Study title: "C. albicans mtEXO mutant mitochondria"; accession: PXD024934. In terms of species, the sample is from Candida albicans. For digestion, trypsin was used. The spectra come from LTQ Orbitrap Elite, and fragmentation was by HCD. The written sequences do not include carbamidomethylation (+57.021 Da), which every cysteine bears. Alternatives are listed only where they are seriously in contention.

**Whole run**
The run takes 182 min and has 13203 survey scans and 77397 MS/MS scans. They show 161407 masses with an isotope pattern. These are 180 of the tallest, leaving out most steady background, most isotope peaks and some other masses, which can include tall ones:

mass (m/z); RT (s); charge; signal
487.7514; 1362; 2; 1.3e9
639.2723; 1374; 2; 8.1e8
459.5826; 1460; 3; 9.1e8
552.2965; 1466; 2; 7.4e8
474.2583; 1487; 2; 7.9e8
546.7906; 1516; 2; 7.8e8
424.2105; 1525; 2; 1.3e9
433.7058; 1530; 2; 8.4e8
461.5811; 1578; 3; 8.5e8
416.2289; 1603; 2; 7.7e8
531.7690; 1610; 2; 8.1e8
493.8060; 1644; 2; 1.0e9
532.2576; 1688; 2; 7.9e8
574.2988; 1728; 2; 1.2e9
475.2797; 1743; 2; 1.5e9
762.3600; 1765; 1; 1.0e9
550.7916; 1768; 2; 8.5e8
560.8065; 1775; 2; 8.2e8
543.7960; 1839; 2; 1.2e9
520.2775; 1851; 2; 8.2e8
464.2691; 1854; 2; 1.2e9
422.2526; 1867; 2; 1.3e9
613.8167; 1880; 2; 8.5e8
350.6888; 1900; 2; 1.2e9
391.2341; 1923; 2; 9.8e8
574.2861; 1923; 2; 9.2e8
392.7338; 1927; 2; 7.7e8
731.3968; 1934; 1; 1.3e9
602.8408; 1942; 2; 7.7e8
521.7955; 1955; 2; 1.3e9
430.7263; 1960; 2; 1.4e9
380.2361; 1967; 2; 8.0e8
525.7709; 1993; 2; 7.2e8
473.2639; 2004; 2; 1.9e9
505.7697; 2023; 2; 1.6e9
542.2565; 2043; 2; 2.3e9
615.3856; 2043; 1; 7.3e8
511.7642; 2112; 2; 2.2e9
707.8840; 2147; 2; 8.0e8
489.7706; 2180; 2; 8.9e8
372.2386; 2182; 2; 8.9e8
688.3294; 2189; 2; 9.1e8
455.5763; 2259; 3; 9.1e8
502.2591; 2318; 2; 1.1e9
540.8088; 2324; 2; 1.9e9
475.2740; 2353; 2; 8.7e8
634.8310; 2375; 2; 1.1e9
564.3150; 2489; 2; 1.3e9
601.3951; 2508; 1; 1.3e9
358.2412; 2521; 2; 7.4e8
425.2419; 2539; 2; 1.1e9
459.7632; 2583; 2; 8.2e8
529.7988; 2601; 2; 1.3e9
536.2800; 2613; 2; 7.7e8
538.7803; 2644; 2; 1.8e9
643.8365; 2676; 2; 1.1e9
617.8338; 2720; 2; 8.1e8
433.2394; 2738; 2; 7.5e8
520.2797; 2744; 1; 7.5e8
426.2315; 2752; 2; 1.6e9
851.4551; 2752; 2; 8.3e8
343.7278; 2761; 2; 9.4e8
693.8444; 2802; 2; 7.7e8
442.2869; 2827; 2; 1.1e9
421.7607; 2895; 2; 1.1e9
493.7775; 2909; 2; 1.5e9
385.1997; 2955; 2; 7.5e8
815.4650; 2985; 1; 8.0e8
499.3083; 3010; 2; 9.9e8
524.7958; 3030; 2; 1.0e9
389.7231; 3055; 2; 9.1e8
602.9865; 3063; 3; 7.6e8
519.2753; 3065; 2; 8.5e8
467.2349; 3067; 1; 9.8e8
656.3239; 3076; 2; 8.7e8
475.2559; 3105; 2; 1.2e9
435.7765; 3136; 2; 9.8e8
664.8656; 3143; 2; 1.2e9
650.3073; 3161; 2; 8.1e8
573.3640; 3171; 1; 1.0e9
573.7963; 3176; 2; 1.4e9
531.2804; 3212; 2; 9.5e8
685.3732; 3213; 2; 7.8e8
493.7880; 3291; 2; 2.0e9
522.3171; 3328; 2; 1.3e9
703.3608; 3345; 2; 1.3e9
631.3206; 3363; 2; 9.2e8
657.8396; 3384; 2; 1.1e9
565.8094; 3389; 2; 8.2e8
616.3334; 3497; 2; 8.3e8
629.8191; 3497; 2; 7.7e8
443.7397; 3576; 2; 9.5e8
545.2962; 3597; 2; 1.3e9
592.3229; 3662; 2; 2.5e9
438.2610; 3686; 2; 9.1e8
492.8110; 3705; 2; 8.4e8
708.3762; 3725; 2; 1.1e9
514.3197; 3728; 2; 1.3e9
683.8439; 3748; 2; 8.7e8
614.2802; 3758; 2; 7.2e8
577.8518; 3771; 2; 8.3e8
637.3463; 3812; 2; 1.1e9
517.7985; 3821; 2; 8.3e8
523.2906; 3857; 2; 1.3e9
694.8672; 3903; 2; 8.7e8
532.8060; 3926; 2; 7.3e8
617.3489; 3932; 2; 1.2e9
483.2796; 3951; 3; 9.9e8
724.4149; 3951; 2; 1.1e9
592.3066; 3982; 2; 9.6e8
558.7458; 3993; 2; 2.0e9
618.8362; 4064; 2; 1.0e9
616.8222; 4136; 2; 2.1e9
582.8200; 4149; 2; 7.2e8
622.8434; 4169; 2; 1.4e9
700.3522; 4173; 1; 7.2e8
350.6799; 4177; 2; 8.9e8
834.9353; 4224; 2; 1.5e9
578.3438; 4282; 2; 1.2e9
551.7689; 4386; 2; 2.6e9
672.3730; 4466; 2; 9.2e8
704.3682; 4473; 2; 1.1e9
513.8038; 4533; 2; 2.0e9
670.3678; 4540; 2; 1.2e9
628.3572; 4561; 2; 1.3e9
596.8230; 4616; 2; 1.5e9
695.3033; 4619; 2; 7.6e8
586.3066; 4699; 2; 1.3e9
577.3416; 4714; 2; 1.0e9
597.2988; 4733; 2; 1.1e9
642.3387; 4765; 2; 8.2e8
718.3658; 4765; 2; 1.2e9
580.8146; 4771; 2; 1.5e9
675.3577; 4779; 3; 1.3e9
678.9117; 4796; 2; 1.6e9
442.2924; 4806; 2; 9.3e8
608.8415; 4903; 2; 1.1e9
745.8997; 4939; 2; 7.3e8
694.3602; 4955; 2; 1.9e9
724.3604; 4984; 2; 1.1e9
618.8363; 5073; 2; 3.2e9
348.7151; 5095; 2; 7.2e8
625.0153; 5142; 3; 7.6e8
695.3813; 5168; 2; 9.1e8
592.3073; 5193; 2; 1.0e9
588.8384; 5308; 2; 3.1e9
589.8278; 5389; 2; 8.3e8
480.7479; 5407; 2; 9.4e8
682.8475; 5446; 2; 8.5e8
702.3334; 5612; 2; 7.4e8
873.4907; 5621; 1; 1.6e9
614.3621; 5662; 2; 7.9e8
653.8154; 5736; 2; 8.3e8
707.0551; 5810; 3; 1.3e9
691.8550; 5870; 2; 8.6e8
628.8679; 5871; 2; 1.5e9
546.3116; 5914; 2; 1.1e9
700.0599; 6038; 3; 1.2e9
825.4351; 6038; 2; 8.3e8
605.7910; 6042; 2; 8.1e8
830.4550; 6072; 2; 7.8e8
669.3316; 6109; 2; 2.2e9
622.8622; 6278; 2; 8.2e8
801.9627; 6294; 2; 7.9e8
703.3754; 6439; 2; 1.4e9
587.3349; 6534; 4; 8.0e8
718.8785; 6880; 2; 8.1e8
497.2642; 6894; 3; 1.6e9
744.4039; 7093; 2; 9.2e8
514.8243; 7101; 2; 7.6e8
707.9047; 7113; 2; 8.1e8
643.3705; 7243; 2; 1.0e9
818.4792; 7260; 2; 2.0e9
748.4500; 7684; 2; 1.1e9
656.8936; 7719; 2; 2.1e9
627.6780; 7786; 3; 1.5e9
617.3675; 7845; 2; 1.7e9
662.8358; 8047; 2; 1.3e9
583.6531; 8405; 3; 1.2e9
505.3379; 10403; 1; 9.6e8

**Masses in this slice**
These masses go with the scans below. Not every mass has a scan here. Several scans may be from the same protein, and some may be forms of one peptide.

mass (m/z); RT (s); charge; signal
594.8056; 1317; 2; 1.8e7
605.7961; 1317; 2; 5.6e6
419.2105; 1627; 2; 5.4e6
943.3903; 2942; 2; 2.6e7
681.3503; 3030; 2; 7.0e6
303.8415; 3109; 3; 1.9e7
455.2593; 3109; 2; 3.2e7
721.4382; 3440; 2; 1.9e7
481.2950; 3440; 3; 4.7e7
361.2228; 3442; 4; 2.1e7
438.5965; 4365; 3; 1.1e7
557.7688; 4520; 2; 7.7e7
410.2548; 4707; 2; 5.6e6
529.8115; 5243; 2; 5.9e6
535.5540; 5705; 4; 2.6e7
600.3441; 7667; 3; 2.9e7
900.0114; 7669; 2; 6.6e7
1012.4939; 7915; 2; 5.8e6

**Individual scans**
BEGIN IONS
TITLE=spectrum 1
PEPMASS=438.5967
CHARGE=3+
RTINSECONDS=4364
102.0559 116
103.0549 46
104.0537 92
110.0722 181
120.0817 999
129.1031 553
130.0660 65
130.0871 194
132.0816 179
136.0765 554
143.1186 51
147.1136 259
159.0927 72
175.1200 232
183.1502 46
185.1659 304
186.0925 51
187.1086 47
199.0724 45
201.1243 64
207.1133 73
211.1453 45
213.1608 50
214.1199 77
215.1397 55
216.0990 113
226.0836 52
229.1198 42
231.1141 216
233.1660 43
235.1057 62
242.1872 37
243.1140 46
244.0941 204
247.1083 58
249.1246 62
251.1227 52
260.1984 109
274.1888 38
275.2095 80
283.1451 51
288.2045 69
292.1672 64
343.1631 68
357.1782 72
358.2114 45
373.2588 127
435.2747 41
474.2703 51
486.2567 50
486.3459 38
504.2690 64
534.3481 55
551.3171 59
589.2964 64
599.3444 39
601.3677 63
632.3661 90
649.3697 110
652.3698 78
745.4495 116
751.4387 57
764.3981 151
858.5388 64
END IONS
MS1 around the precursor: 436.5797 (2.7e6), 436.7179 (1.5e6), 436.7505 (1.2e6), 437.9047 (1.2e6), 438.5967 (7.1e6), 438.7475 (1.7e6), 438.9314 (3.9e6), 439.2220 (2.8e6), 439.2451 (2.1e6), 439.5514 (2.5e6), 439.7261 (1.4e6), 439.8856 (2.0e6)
Leading candidate: LVNEILKDEIK (very strong, 99%)
Explained peaks:
ion	m/z
y1	147.11
y2	260.20
y4	504.27
y5	632.37
y6	745.45
y7	858.54
y9++	551.32
b2	213.16
y1-H2O	129.10
y1-NH3	130.09
y2-H2O	242.19
y4-H2O	486.26
a2	185.17
imm(E)	102.06

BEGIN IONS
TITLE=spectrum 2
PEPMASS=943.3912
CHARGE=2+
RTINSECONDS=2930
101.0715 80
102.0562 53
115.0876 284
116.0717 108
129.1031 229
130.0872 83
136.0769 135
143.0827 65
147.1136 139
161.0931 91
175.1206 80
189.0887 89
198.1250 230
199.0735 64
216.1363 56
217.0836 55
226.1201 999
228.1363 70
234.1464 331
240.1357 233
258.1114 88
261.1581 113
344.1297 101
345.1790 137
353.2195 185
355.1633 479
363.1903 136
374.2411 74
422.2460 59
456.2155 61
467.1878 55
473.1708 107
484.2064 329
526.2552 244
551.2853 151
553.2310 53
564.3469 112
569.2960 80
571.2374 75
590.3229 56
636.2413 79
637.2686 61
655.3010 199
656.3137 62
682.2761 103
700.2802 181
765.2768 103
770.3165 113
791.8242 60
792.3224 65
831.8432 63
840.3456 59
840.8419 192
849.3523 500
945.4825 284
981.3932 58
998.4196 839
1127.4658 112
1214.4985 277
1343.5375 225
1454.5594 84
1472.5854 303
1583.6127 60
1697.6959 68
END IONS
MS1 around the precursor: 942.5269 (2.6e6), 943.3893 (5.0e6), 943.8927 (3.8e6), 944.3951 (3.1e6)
Leading candidate: STPQEESEPMDEYESK (very strong, 99%)
Explained peaks:
ion	m/z
y1	147.11
y2	234.15
y3	363.19
y4	526.26
y5	655.30
y8	998.42
y9	1127.47
y10	1214.50
y11	1343.54
y12	1472.59
y14	1697.70
y14++	849.35
b2	189.09
y1-H2O	129.10
y1-NH3	130.09
y2-H2O	216.14
y3-H2O	345.18
y8-NH3	981.39
y13-NH3	1583.61
y13-H2O++	791.82
y14-H2O++	840.35
y14-NH3++	840.84
a2	161.09
internal PQ-CO	198.13
internal ES-H2O	199.07
internal ES	217.08
internal PQ	226.12
internal QE	258.11
internal PMD	344.13
internal PQE	355.16
internal TPQE	456.22
internal EPMD	473.17
internal PQEE	484.21
internal PQEES	571.24
internal PMDEY	636.24
internal PQEESE	700.28
internal PMDEYE	765.28
imm(Q)	101.07
imm(E)	102.06
imm(Y)	136.08
y13-H2O++ isotope	792.32

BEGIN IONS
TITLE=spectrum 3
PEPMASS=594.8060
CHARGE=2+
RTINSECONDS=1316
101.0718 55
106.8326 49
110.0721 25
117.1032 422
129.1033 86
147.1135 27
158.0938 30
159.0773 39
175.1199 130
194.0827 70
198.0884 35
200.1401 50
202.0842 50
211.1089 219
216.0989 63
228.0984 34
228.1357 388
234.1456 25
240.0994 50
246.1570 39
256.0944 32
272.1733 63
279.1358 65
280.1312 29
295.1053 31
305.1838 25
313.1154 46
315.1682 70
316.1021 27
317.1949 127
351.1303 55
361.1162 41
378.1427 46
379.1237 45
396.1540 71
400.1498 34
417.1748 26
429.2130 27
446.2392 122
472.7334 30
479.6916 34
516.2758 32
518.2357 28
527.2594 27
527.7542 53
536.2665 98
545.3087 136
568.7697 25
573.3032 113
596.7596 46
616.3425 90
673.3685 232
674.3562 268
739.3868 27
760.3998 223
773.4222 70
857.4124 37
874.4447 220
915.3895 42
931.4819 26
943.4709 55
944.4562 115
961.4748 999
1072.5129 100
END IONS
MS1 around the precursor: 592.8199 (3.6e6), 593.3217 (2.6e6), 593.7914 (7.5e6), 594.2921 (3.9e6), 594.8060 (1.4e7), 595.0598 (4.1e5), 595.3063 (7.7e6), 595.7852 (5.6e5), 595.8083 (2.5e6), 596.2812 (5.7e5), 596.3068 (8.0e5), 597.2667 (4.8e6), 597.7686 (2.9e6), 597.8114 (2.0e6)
Leading candidate: VQSNSGAVEAAR (very strong, 99%)
Explained peaks:
ion	m/z
y1	175.12
y2	246.16
y3	317.19
y4	446.24
y5	545.31
y6	616.34
y7	673.37
y8	760.40
y9	874.44
y10	961.47
b2	228.14
b3	315.17
b4	429.21
y1-NH3	158.09
y9-NH3	857.41
y10-H2O	943.47
y10-NH3	944.46
y10-NH3++	472.73
y11-NH3	1072.51
y11-H2O++	536.27
b2-NH3	211.11
a2	200.14
internal QS-H2O	198.09
internal SN	202.08
internal QS	216.10
internal QSNS	417.17
imm(Q)	101.07

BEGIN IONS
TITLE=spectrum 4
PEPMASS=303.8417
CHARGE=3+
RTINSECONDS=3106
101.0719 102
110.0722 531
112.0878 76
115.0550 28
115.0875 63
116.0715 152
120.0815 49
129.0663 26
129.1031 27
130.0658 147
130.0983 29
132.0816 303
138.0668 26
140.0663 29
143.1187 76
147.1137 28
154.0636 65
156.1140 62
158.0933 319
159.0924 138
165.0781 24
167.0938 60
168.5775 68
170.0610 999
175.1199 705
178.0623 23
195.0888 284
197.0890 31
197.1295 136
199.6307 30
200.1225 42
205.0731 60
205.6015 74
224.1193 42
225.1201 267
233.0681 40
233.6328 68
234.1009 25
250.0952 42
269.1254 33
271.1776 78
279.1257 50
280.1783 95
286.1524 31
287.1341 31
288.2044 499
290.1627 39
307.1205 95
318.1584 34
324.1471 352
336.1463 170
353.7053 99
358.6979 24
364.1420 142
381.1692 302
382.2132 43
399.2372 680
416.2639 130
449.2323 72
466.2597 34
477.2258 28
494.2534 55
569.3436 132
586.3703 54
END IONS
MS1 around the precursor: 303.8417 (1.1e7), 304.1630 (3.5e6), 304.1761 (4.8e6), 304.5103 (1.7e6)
Leading candidate: WHGLQLR (very strong, 99%)
Explained peaks:
ion	m/z
y1	175.12
y2	288.20
y3	416.26
y5	586.37
b2	324.15
b3	381.17
b4	494.25
y1-NH3	158.09
y2-NH3	271.18
y3-NH3	399.24
y3-NH3++	200.12
y5-NH3	569.34
y6-NH3++	353.71
a4	466.26
internal HG-CO	167.09
internal HG	195.09
imm(Q)	101.07
imm(H)	110.07
imm(R-NH3)	112.09
imm(W)	159.09

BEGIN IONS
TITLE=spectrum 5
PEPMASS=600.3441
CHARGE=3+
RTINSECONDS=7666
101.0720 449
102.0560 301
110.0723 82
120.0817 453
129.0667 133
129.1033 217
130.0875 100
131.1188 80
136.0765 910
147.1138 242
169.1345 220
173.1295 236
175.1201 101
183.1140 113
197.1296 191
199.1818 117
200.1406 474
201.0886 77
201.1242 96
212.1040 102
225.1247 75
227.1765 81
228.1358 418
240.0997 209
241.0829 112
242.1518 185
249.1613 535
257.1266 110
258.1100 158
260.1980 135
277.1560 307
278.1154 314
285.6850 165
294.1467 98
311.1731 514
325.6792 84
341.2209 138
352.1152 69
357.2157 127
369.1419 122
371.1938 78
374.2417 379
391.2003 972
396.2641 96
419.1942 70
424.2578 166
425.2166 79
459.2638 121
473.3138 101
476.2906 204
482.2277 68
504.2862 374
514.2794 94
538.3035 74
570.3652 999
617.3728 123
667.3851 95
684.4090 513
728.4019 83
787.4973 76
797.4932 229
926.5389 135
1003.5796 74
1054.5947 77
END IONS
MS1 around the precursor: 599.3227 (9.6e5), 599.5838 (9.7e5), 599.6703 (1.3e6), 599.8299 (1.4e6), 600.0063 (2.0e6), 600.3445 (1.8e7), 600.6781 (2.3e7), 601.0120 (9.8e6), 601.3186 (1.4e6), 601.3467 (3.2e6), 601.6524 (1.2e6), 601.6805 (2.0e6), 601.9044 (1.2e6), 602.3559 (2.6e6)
Leading candidate: IYNILQQELNPVNLK (very strong, 99%)
Explained peaks:
ion	m/z
y1	147.11
y2	260.20
y3	374.24
y4	473.31
y5	570.37
y5++	285.69
y6	684.41
y7	797.49
y8	926.54
y9	1054.59
b2	277.16
b3	391.20
b4	504.29
b5	617.37
y1-H2O	129.10
y1-NH3	130.09
y3-NH3	357.22
y6-NH3	667.39
b6-NH3	728.40
a2	249.16
a4	476.29
internal PV-CO	169.13
internal PV	197.13
internal IL-CO	199.18
internal NI-CO	200.14
internal NP	212.10
internal IL	227.18
internal NI	228.14
internal QE-H2O	240.10
internal LQ	242.15
internal QQ	257.13
internal QE	258.11
internal YN	278.12
internal NPV	311.17
internal NIL	341.22
internal QEL	371.19
internal LNPV	424.26
internal NPVN	425.22
imm(Q)	101.07
imm(E)	102.06
imm(Y)	136.08

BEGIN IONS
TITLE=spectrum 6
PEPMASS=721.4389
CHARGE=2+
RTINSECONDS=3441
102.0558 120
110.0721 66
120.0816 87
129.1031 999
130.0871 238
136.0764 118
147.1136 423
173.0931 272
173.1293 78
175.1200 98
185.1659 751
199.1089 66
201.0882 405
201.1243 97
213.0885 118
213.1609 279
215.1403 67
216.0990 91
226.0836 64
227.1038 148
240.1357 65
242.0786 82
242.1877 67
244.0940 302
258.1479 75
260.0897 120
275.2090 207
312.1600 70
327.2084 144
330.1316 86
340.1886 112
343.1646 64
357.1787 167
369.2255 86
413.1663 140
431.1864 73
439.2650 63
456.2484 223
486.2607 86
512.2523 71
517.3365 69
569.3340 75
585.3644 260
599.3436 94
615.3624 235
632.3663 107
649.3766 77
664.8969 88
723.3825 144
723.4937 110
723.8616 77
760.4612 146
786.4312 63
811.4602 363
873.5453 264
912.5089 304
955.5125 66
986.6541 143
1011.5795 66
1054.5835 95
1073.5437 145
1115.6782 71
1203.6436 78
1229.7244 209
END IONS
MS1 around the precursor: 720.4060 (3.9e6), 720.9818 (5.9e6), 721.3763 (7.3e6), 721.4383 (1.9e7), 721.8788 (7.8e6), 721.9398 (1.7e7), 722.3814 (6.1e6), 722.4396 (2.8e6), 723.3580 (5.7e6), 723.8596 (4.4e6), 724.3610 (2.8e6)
Against scan 1, this peptide measures about 128.09 Da heavier. Shared peaks include scan 1's b2 and y1. Moved by the same mass, divided by the ion's charge: that scan's y4 to 632.37 (y5 here), y5 to 760.46 (y6 here), y6 to 873.55 (y7 here), y9++ to 615.36 (y10++ here).
Leading candidate: LVNEILKDEIKK (very strong, 99%)
Explained peaks:
ion	m/z
y1	147.11
y2	275.21
y4	517.34
y5	632.37
y6	760.46
y7	873.55
y9	1115.68
y10	1229.72
y10++	615.36
y11++	664.90
b2	213.16
b3	327.21
b4	456.25
b5	569.33
b9	1054.58
y1-H2O	129.10
y1-NH3	130.09
a2	185.17
internal VNE	343.16
internal NEI	357.18
internal LKDE	486.26
imm(E)	102.06
Probable co-eluting peptide: AEETVTPEPEIVK [z=2] - b2 201.09, b3 330.13, y5 585.36, y7 811.46, y8 912.51, y9 1011.58

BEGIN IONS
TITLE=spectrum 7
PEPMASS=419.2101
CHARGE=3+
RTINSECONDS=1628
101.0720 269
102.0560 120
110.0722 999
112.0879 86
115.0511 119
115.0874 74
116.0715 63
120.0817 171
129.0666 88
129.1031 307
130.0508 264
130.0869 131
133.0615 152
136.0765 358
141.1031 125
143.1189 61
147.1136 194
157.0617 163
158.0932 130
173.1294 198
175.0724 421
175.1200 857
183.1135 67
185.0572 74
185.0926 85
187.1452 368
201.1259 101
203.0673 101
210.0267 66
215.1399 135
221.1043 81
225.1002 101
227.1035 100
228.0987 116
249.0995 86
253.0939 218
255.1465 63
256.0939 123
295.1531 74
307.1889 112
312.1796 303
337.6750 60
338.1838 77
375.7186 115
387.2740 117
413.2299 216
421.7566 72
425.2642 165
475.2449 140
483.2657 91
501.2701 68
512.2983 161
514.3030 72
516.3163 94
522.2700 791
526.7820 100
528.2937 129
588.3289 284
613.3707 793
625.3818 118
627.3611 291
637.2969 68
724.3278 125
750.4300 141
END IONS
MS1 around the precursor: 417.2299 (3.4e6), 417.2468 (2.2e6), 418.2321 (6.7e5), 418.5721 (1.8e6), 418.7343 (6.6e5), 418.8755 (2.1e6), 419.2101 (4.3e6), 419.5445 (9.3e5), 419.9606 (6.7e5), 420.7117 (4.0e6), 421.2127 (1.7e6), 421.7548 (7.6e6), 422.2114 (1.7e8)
Leading candidate: DSSSQHPELVR selected as M+1 (very strong, 99%)
Explained peaks:
ion	m/z
y1	175.12
y3	387.27
y4	516.32
y5	613.37
y5++	307.19
y6	750.43
y6++	375.72
y8++	483.27
y9++	526.78
b2	203.07
y1-NH3	158.09
b2-H2O	185.06
a2	175.07
imm(Q)	101.07
imm(E)	102.06
imm(H)	110.07
imm(R-NH3)	112.09

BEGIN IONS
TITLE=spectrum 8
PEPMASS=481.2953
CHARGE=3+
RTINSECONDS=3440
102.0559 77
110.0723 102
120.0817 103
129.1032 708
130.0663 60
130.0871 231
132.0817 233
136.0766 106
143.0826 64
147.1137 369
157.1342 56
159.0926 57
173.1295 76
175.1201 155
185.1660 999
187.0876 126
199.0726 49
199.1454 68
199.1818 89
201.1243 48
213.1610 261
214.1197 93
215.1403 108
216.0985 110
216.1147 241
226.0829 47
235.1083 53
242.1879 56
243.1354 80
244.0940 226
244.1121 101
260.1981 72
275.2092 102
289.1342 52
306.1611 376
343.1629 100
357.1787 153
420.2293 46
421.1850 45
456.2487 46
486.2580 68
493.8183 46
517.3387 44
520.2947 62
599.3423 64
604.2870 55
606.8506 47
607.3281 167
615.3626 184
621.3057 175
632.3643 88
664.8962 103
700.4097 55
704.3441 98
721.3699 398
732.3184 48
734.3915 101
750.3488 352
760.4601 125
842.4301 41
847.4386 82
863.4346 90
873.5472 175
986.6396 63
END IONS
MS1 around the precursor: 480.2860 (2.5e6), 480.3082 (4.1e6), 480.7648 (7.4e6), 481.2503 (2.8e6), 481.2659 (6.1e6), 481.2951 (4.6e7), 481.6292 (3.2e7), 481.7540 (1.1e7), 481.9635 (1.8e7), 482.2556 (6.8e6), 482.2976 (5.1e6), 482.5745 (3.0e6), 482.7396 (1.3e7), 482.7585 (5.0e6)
Same neutral mass as scan 6, in a different charge state and at about the same time. Shared peaks include that scan's y1, y2, y4, y5, y6, y7, y10++ and y11++.
Leading candidate: LVNEILKDEIKK (very strong, 99%)
Explained peaks:
ion	m/z
y1	147.11
y2	275.21
y4	517.34
y5	632.36
y6	760.46
y7	873.55
y8	986.64
y8++	493.82
y10++	615.36
y11++	664.90
b2	213.16
b4	456.25
y1-H2O	129.10
y1-NH3	130.09
y10-NH3++	606.85
a2	185.17
internal VNE	343.16
internal NEI	357.18
internal LKDE	486.26
imm(E)	102.06

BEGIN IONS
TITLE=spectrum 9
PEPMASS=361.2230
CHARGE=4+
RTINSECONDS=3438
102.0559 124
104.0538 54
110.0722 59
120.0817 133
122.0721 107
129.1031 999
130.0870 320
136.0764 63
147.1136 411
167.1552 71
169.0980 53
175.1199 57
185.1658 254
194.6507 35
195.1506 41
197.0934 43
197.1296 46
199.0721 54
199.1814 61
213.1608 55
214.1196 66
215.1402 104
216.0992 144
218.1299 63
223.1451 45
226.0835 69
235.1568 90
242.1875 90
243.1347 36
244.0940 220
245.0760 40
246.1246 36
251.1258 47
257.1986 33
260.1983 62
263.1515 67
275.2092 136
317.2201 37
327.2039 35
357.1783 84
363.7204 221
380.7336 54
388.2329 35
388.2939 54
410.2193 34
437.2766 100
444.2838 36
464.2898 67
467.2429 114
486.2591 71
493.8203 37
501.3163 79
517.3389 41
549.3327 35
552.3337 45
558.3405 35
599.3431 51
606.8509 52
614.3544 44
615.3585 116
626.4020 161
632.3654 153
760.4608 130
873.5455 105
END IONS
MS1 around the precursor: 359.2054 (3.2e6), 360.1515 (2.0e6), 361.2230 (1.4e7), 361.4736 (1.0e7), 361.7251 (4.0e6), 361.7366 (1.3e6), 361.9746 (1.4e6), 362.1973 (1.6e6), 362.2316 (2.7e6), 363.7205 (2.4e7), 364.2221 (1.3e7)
Same neutral mass as scan 6, in a different charge state and at about the same time. Recurring here: that scan's b3, y1, y2, y4, y5, y6, y7 and y10++.
Leading candidate: LVNEILKDEIKK (very strong, 99%)
Explained peaks:
ion	m/z
y1	147.11
y2	275.21
y3	388.29
y3++	194.65
y4	517.34
y5	632.37
y6	760.46
y6++	380.73
y7	873.55
y7++	437.28
y8++	493.82
y9++	558.34
y10++	615.36
b2	213.16
b3	327.20
y1-H2O	129.10
y1-NH3	130.09
y2-H2O	257.20
y5-H2O	614.35
y9-H2O++	549.33
y10-NH3++	606.85
b2-H2O	195.15
a2	185.17
internal NEI	357.18
internal LKDE	486.26
imm(E)	102.06

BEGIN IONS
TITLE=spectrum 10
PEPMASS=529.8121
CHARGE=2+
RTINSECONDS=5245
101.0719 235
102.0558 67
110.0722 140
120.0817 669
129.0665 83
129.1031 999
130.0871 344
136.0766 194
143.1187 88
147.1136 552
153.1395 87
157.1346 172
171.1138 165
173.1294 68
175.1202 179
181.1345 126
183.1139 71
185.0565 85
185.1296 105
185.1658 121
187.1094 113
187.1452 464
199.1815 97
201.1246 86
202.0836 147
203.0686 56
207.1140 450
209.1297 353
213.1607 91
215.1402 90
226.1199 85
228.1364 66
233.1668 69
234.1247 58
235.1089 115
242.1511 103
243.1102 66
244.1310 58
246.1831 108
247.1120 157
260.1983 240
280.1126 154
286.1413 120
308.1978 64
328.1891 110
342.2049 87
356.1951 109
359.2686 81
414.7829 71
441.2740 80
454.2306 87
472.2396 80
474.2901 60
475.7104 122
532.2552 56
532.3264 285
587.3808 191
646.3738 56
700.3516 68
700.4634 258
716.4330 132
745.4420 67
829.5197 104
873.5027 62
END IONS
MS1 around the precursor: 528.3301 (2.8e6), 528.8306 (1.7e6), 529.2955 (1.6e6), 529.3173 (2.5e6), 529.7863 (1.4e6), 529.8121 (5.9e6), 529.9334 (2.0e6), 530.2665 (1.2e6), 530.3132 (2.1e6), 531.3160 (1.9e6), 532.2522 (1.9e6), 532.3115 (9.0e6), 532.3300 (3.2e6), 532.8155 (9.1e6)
Leading candidate: DDKLLDVLK (very strong, 99%)
Explained peaks:
ion	m/z
y1	147.11
y2	260.20
y3	359.27
y4	474.29
y5	587.38
y6	700.46
y7++	414.78
b4	472.24
b6	700.35
y1-H2O	129.10
y1-NH3	130.09
b4-H2O	454.23
a2	203.07
internal LDV	328.19
internal LLD	342.20
internal LLDV	441.27

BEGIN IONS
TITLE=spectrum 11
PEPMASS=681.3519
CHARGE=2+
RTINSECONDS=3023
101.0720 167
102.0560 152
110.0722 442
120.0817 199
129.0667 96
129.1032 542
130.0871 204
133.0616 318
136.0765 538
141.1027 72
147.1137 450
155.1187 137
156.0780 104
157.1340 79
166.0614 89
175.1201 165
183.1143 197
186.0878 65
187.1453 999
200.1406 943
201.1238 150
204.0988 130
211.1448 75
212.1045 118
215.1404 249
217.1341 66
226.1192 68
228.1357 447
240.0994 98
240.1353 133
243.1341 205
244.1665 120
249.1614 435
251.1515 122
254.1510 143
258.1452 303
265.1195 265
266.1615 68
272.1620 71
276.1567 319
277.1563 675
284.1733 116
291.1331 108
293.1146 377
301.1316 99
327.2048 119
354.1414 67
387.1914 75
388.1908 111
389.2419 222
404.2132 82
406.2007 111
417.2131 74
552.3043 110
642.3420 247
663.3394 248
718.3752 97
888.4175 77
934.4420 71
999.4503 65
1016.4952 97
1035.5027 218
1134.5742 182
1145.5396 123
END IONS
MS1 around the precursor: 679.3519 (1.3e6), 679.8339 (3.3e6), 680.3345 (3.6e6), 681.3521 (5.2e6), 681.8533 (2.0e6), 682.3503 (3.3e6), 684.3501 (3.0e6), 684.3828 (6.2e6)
Leading candidate: NIVTSETQNDLK (strong, 90%)
Explained peaks:
ion	m/z
y1	147.11
y6	718.38
y9	1035.50
y10	1134.57
b2	228.14
b3	327.20
y1-H2O	129.10
y1-NH3	130.09
a2	200.14
imm(Q)	101.07
imm(E)	102.06

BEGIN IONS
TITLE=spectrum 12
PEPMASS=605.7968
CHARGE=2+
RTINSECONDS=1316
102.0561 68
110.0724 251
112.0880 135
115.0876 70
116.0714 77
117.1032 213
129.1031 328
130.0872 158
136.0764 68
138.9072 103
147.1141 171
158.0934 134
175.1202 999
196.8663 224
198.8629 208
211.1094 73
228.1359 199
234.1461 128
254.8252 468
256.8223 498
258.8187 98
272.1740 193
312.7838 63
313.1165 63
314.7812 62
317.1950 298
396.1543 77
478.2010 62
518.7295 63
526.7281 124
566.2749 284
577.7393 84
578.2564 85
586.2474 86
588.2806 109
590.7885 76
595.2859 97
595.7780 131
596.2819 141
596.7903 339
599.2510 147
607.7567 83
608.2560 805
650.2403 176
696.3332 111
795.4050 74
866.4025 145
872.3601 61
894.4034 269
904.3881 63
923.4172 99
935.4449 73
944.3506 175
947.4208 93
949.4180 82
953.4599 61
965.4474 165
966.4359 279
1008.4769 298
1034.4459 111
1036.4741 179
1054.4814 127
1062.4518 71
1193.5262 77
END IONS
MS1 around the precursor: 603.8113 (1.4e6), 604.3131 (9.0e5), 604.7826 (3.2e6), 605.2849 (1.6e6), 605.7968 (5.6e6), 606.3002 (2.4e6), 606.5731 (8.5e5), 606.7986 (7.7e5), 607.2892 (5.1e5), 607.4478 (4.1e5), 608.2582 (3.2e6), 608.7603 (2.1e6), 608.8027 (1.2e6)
Leading candidate: TGEQCIDLFK (very weak, 20%); VQSNSGAVEAAR, carrying a sodium ion in place of a proton (+21.982 Da) at an undetermined site (very weak, 15%); something unlisted (moderate, 65%)
More than one peptide fits the precursor and some of the fragments.
Explained peaks (first sequence):
ion	m/z
y1	147.11
y6	795.41
y1-H2O	129.10
y1-NH3	130.09
parent-H2O++	596.79
imm(E)	102.06

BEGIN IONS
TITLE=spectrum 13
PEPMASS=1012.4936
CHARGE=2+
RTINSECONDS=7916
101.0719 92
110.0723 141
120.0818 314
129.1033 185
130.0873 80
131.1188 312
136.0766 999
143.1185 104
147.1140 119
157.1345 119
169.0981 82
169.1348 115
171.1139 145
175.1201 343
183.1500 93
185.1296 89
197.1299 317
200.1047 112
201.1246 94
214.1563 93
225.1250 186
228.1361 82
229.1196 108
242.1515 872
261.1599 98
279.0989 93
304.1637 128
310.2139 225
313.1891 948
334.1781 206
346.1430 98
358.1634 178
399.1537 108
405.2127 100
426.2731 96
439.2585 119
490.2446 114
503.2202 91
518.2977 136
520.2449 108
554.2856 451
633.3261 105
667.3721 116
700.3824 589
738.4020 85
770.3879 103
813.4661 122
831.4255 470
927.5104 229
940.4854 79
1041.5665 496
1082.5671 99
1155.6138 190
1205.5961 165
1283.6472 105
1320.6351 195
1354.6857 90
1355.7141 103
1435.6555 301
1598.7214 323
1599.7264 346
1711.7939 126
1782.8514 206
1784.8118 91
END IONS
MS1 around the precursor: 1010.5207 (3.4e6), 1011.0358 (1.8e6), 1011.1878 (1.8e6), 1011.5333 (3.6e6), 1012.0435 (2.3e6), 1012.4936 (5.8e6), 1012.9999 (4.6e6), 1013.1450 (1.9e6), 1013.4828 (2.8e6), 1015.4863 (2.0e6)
Leading candidate: LQALYDDYDNLPLWER (very strong, 99%)
Explained peaks:
ion	m/z
y1	175.12
y2	304.16
y3	490.24
y5	700.38
y6	813.47
y7	927.51
y9	1205.60
y10	1320.64
y11	1435.66
y12	1598.72
y13	1711.79
y14	1782.85
b2	242.15
b3	313.19
b4	426.27
b2-NH3	225.13
a2	214.16
internal AL-CO	157.13
internal AL	185.13
internal QA	200.10
internal NL	228.14
internal YD	279.10
imm(Q)	101.07
imm(Y)	136.08
y12 isotope	1599.73

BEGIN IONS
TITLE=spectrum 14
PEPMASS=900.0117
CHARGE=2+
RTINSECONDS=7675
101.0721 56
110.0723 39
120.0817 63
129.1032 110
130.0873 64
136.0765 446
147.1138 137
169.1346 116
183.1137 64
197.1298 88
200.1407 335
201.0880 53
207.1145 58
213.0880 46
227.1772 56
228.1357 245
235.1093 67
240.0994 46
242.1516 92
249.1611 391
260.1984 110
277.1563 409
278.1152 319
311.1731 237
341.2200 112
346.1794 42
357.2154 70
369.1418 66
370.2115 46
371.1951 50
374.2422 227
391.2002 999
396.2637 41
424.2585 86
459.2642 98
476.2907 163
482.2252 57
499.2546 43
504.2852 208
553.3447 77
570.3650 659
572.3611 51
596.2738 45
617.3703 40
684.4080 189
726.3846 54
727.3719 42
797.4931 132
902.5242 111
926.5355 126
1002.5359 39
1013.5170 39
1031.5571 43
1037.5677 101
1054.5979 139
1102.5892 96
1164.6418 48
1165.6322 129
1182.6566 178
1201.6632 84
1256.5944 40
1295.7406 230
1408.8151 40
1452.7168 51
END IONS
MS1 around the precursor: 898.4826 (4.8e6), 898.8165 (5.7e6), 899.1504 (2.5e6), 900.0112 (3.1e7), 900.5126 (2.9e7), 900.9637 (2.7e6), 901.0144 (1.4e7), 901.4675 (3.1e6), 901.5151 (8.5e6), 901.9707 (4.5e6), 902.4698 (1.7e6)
Same neutral mass as scan 5, at another charge and at about the same time. Shared peaks include that scan's y1, y2, y3, y5, y6, y7, y8 and y9.
Leading candidate: IYNILQQELNPVNLK (very strong, 99%)
Explained peaks:
ion	m/z
y1	147.11
y2	260.20
y3	374.24
y5	570.37
y6	684.41
y7	797.49
y8	926.54
y9	1054.60
y10	1182.66
y11	1295.74
y12	1408.82
b2	277.16
b3	391.20
b4	504.29
b5	617.37
b8	1002.54
y1-H2O	129.10
y1-NH3	130.09
y3-NH3	357.22
y9-NH3	1037.57
y10-H2O	1164.64
y10-NH3	1165.63
a2	249.16
a4	476.29
internal PV-CO	169.13
internal PV	197.13
internal NI-CO	200.14
internal IL	227.18
internal NI	228.14
internal LQ	242.15
internal YN	278.12
internal NPV	311.17
internal NIL	341.22
internal LQQ	370.21
internal QEL	371.20
internal LNPV	424.26
internal LQQE	499.25
imm(Q)	101.07
imm(Y)	136.08

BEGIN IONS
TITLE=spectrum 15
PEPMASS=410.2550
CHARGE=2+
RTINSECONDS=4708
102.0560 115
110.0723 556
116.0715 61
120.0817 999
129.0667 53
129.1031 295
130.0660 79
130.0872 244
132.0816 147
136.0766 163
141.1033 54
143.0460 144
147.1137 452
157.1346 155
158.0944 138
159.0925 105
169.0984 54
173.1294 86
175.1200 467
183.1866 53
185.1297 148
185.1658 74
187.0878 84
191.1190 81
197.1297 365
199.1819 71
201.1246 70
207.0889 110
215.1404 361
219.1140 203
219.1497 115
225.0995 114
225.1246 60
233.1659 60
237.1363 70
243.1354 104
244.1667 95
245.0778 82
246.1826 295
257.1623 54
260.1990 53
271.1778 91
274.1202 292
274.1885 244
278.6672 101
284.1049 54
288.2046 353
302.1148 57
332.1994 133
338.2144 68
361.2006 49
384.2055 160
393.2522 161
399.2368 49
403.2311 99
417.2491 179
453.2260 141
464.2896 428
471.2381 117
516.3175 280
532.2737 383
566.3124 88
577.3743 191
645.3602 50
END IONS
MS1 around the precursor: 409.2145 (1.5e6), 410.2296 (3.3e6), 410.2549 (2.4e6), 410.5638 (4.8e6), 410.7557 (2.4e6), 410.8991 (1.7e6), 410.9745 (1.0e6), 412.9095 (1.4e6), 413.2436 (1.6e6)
Leading candidate: ELIAFVK (strong, 90%)
Explained peaks:
ion	m/z
y1	147.11
y2	246.18
y3	393.25
y4	464.29
y5	577.37
b2	243.14
y1-H2O	129.10
y1-NH3	130.09
b2-H2O	225.12
a1	102.06
a2	215.14
internal IAF	332.20
imm(F)	120.08

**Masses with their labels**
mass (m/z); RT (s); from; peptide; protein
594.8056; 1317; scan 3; VQSNSGAVEAAR; VHS domain-containing protein (A0A1D8PIJ4)
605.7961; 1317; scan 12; TGEQCIDLFK (only a guess); ACH1, if the peptide is right
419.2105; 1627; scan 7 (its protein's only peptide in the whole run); DSSSQHPELVR selected as M+1; Uncharacterized protein (A0A1D8PKG5) (rests on one peptide)
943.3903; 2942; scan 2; STPQEESEPMDEYESK; Bola-like protein (Q5AGV3)
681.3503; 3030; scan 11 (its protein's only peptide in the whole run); NIVTSETQNDLK; Uncharacterized protein (A0A1D8PGI1) (rests on one peptide)
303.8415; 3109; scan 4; WHGLQLR; Bola-like protein (Q5AGV3)
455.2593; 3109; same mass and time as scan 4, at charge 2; WHGLQLR; Bola-like protein (Q5AGV3)
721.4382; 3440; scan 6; LVNEILKDEIKK; Bola-like protein (Q5AGV3)
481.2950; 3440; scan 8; LVNEILKDEIKK; Bola-like protein (Q5AGV3)
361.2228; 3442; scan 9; LVNEILKDEIKK; Bola-like protein (Q5AGV3)
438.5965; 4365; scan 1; LVNEILKDEIK; Bola-like protein (Q5AGV3)
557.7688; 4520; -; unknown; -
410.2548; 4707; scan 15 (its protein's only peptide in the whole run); ELIAFVK; Uncharacterized protein (A0A1D8PKG5) (rests on one peptide)
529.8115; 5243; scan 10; DDKLLDVLK; VHS domain-containing protein (A0A1D8PIJ4)
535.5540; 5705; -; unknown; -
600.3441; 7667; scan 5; IYNILQQELNPVNLK; Bola-like protein (Q5AGV3)
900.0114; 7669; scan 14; IYNILQQELNPVNLK; Bola-like protein (Q5AGV3)
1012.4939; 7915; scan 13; LQALYDDYDNLPLWER; VPS70

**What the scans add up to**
- Scans 1, 2, 4, 5, 6, 8, 9 and 14: 5 peptides of Bola-like protein (CAALFM_C701440WA, Q5AGV3). These scans cover residues 38-68 and 100-118 of its 122 residues.
- Scans 3 and 10: 2 peptides of VHS domain-containing protein (CAALFM_C209710CA, A0A1D8PIJ4). These scans cover residues 45-56 and 96-104 of its 464 residues.
- Scans 7 and 15: 2 peptides of Uncharacterized protein (CAALFM_C306370CA, A0A1D8PKG5). These scans cover residues 65-82 of its 390 residues.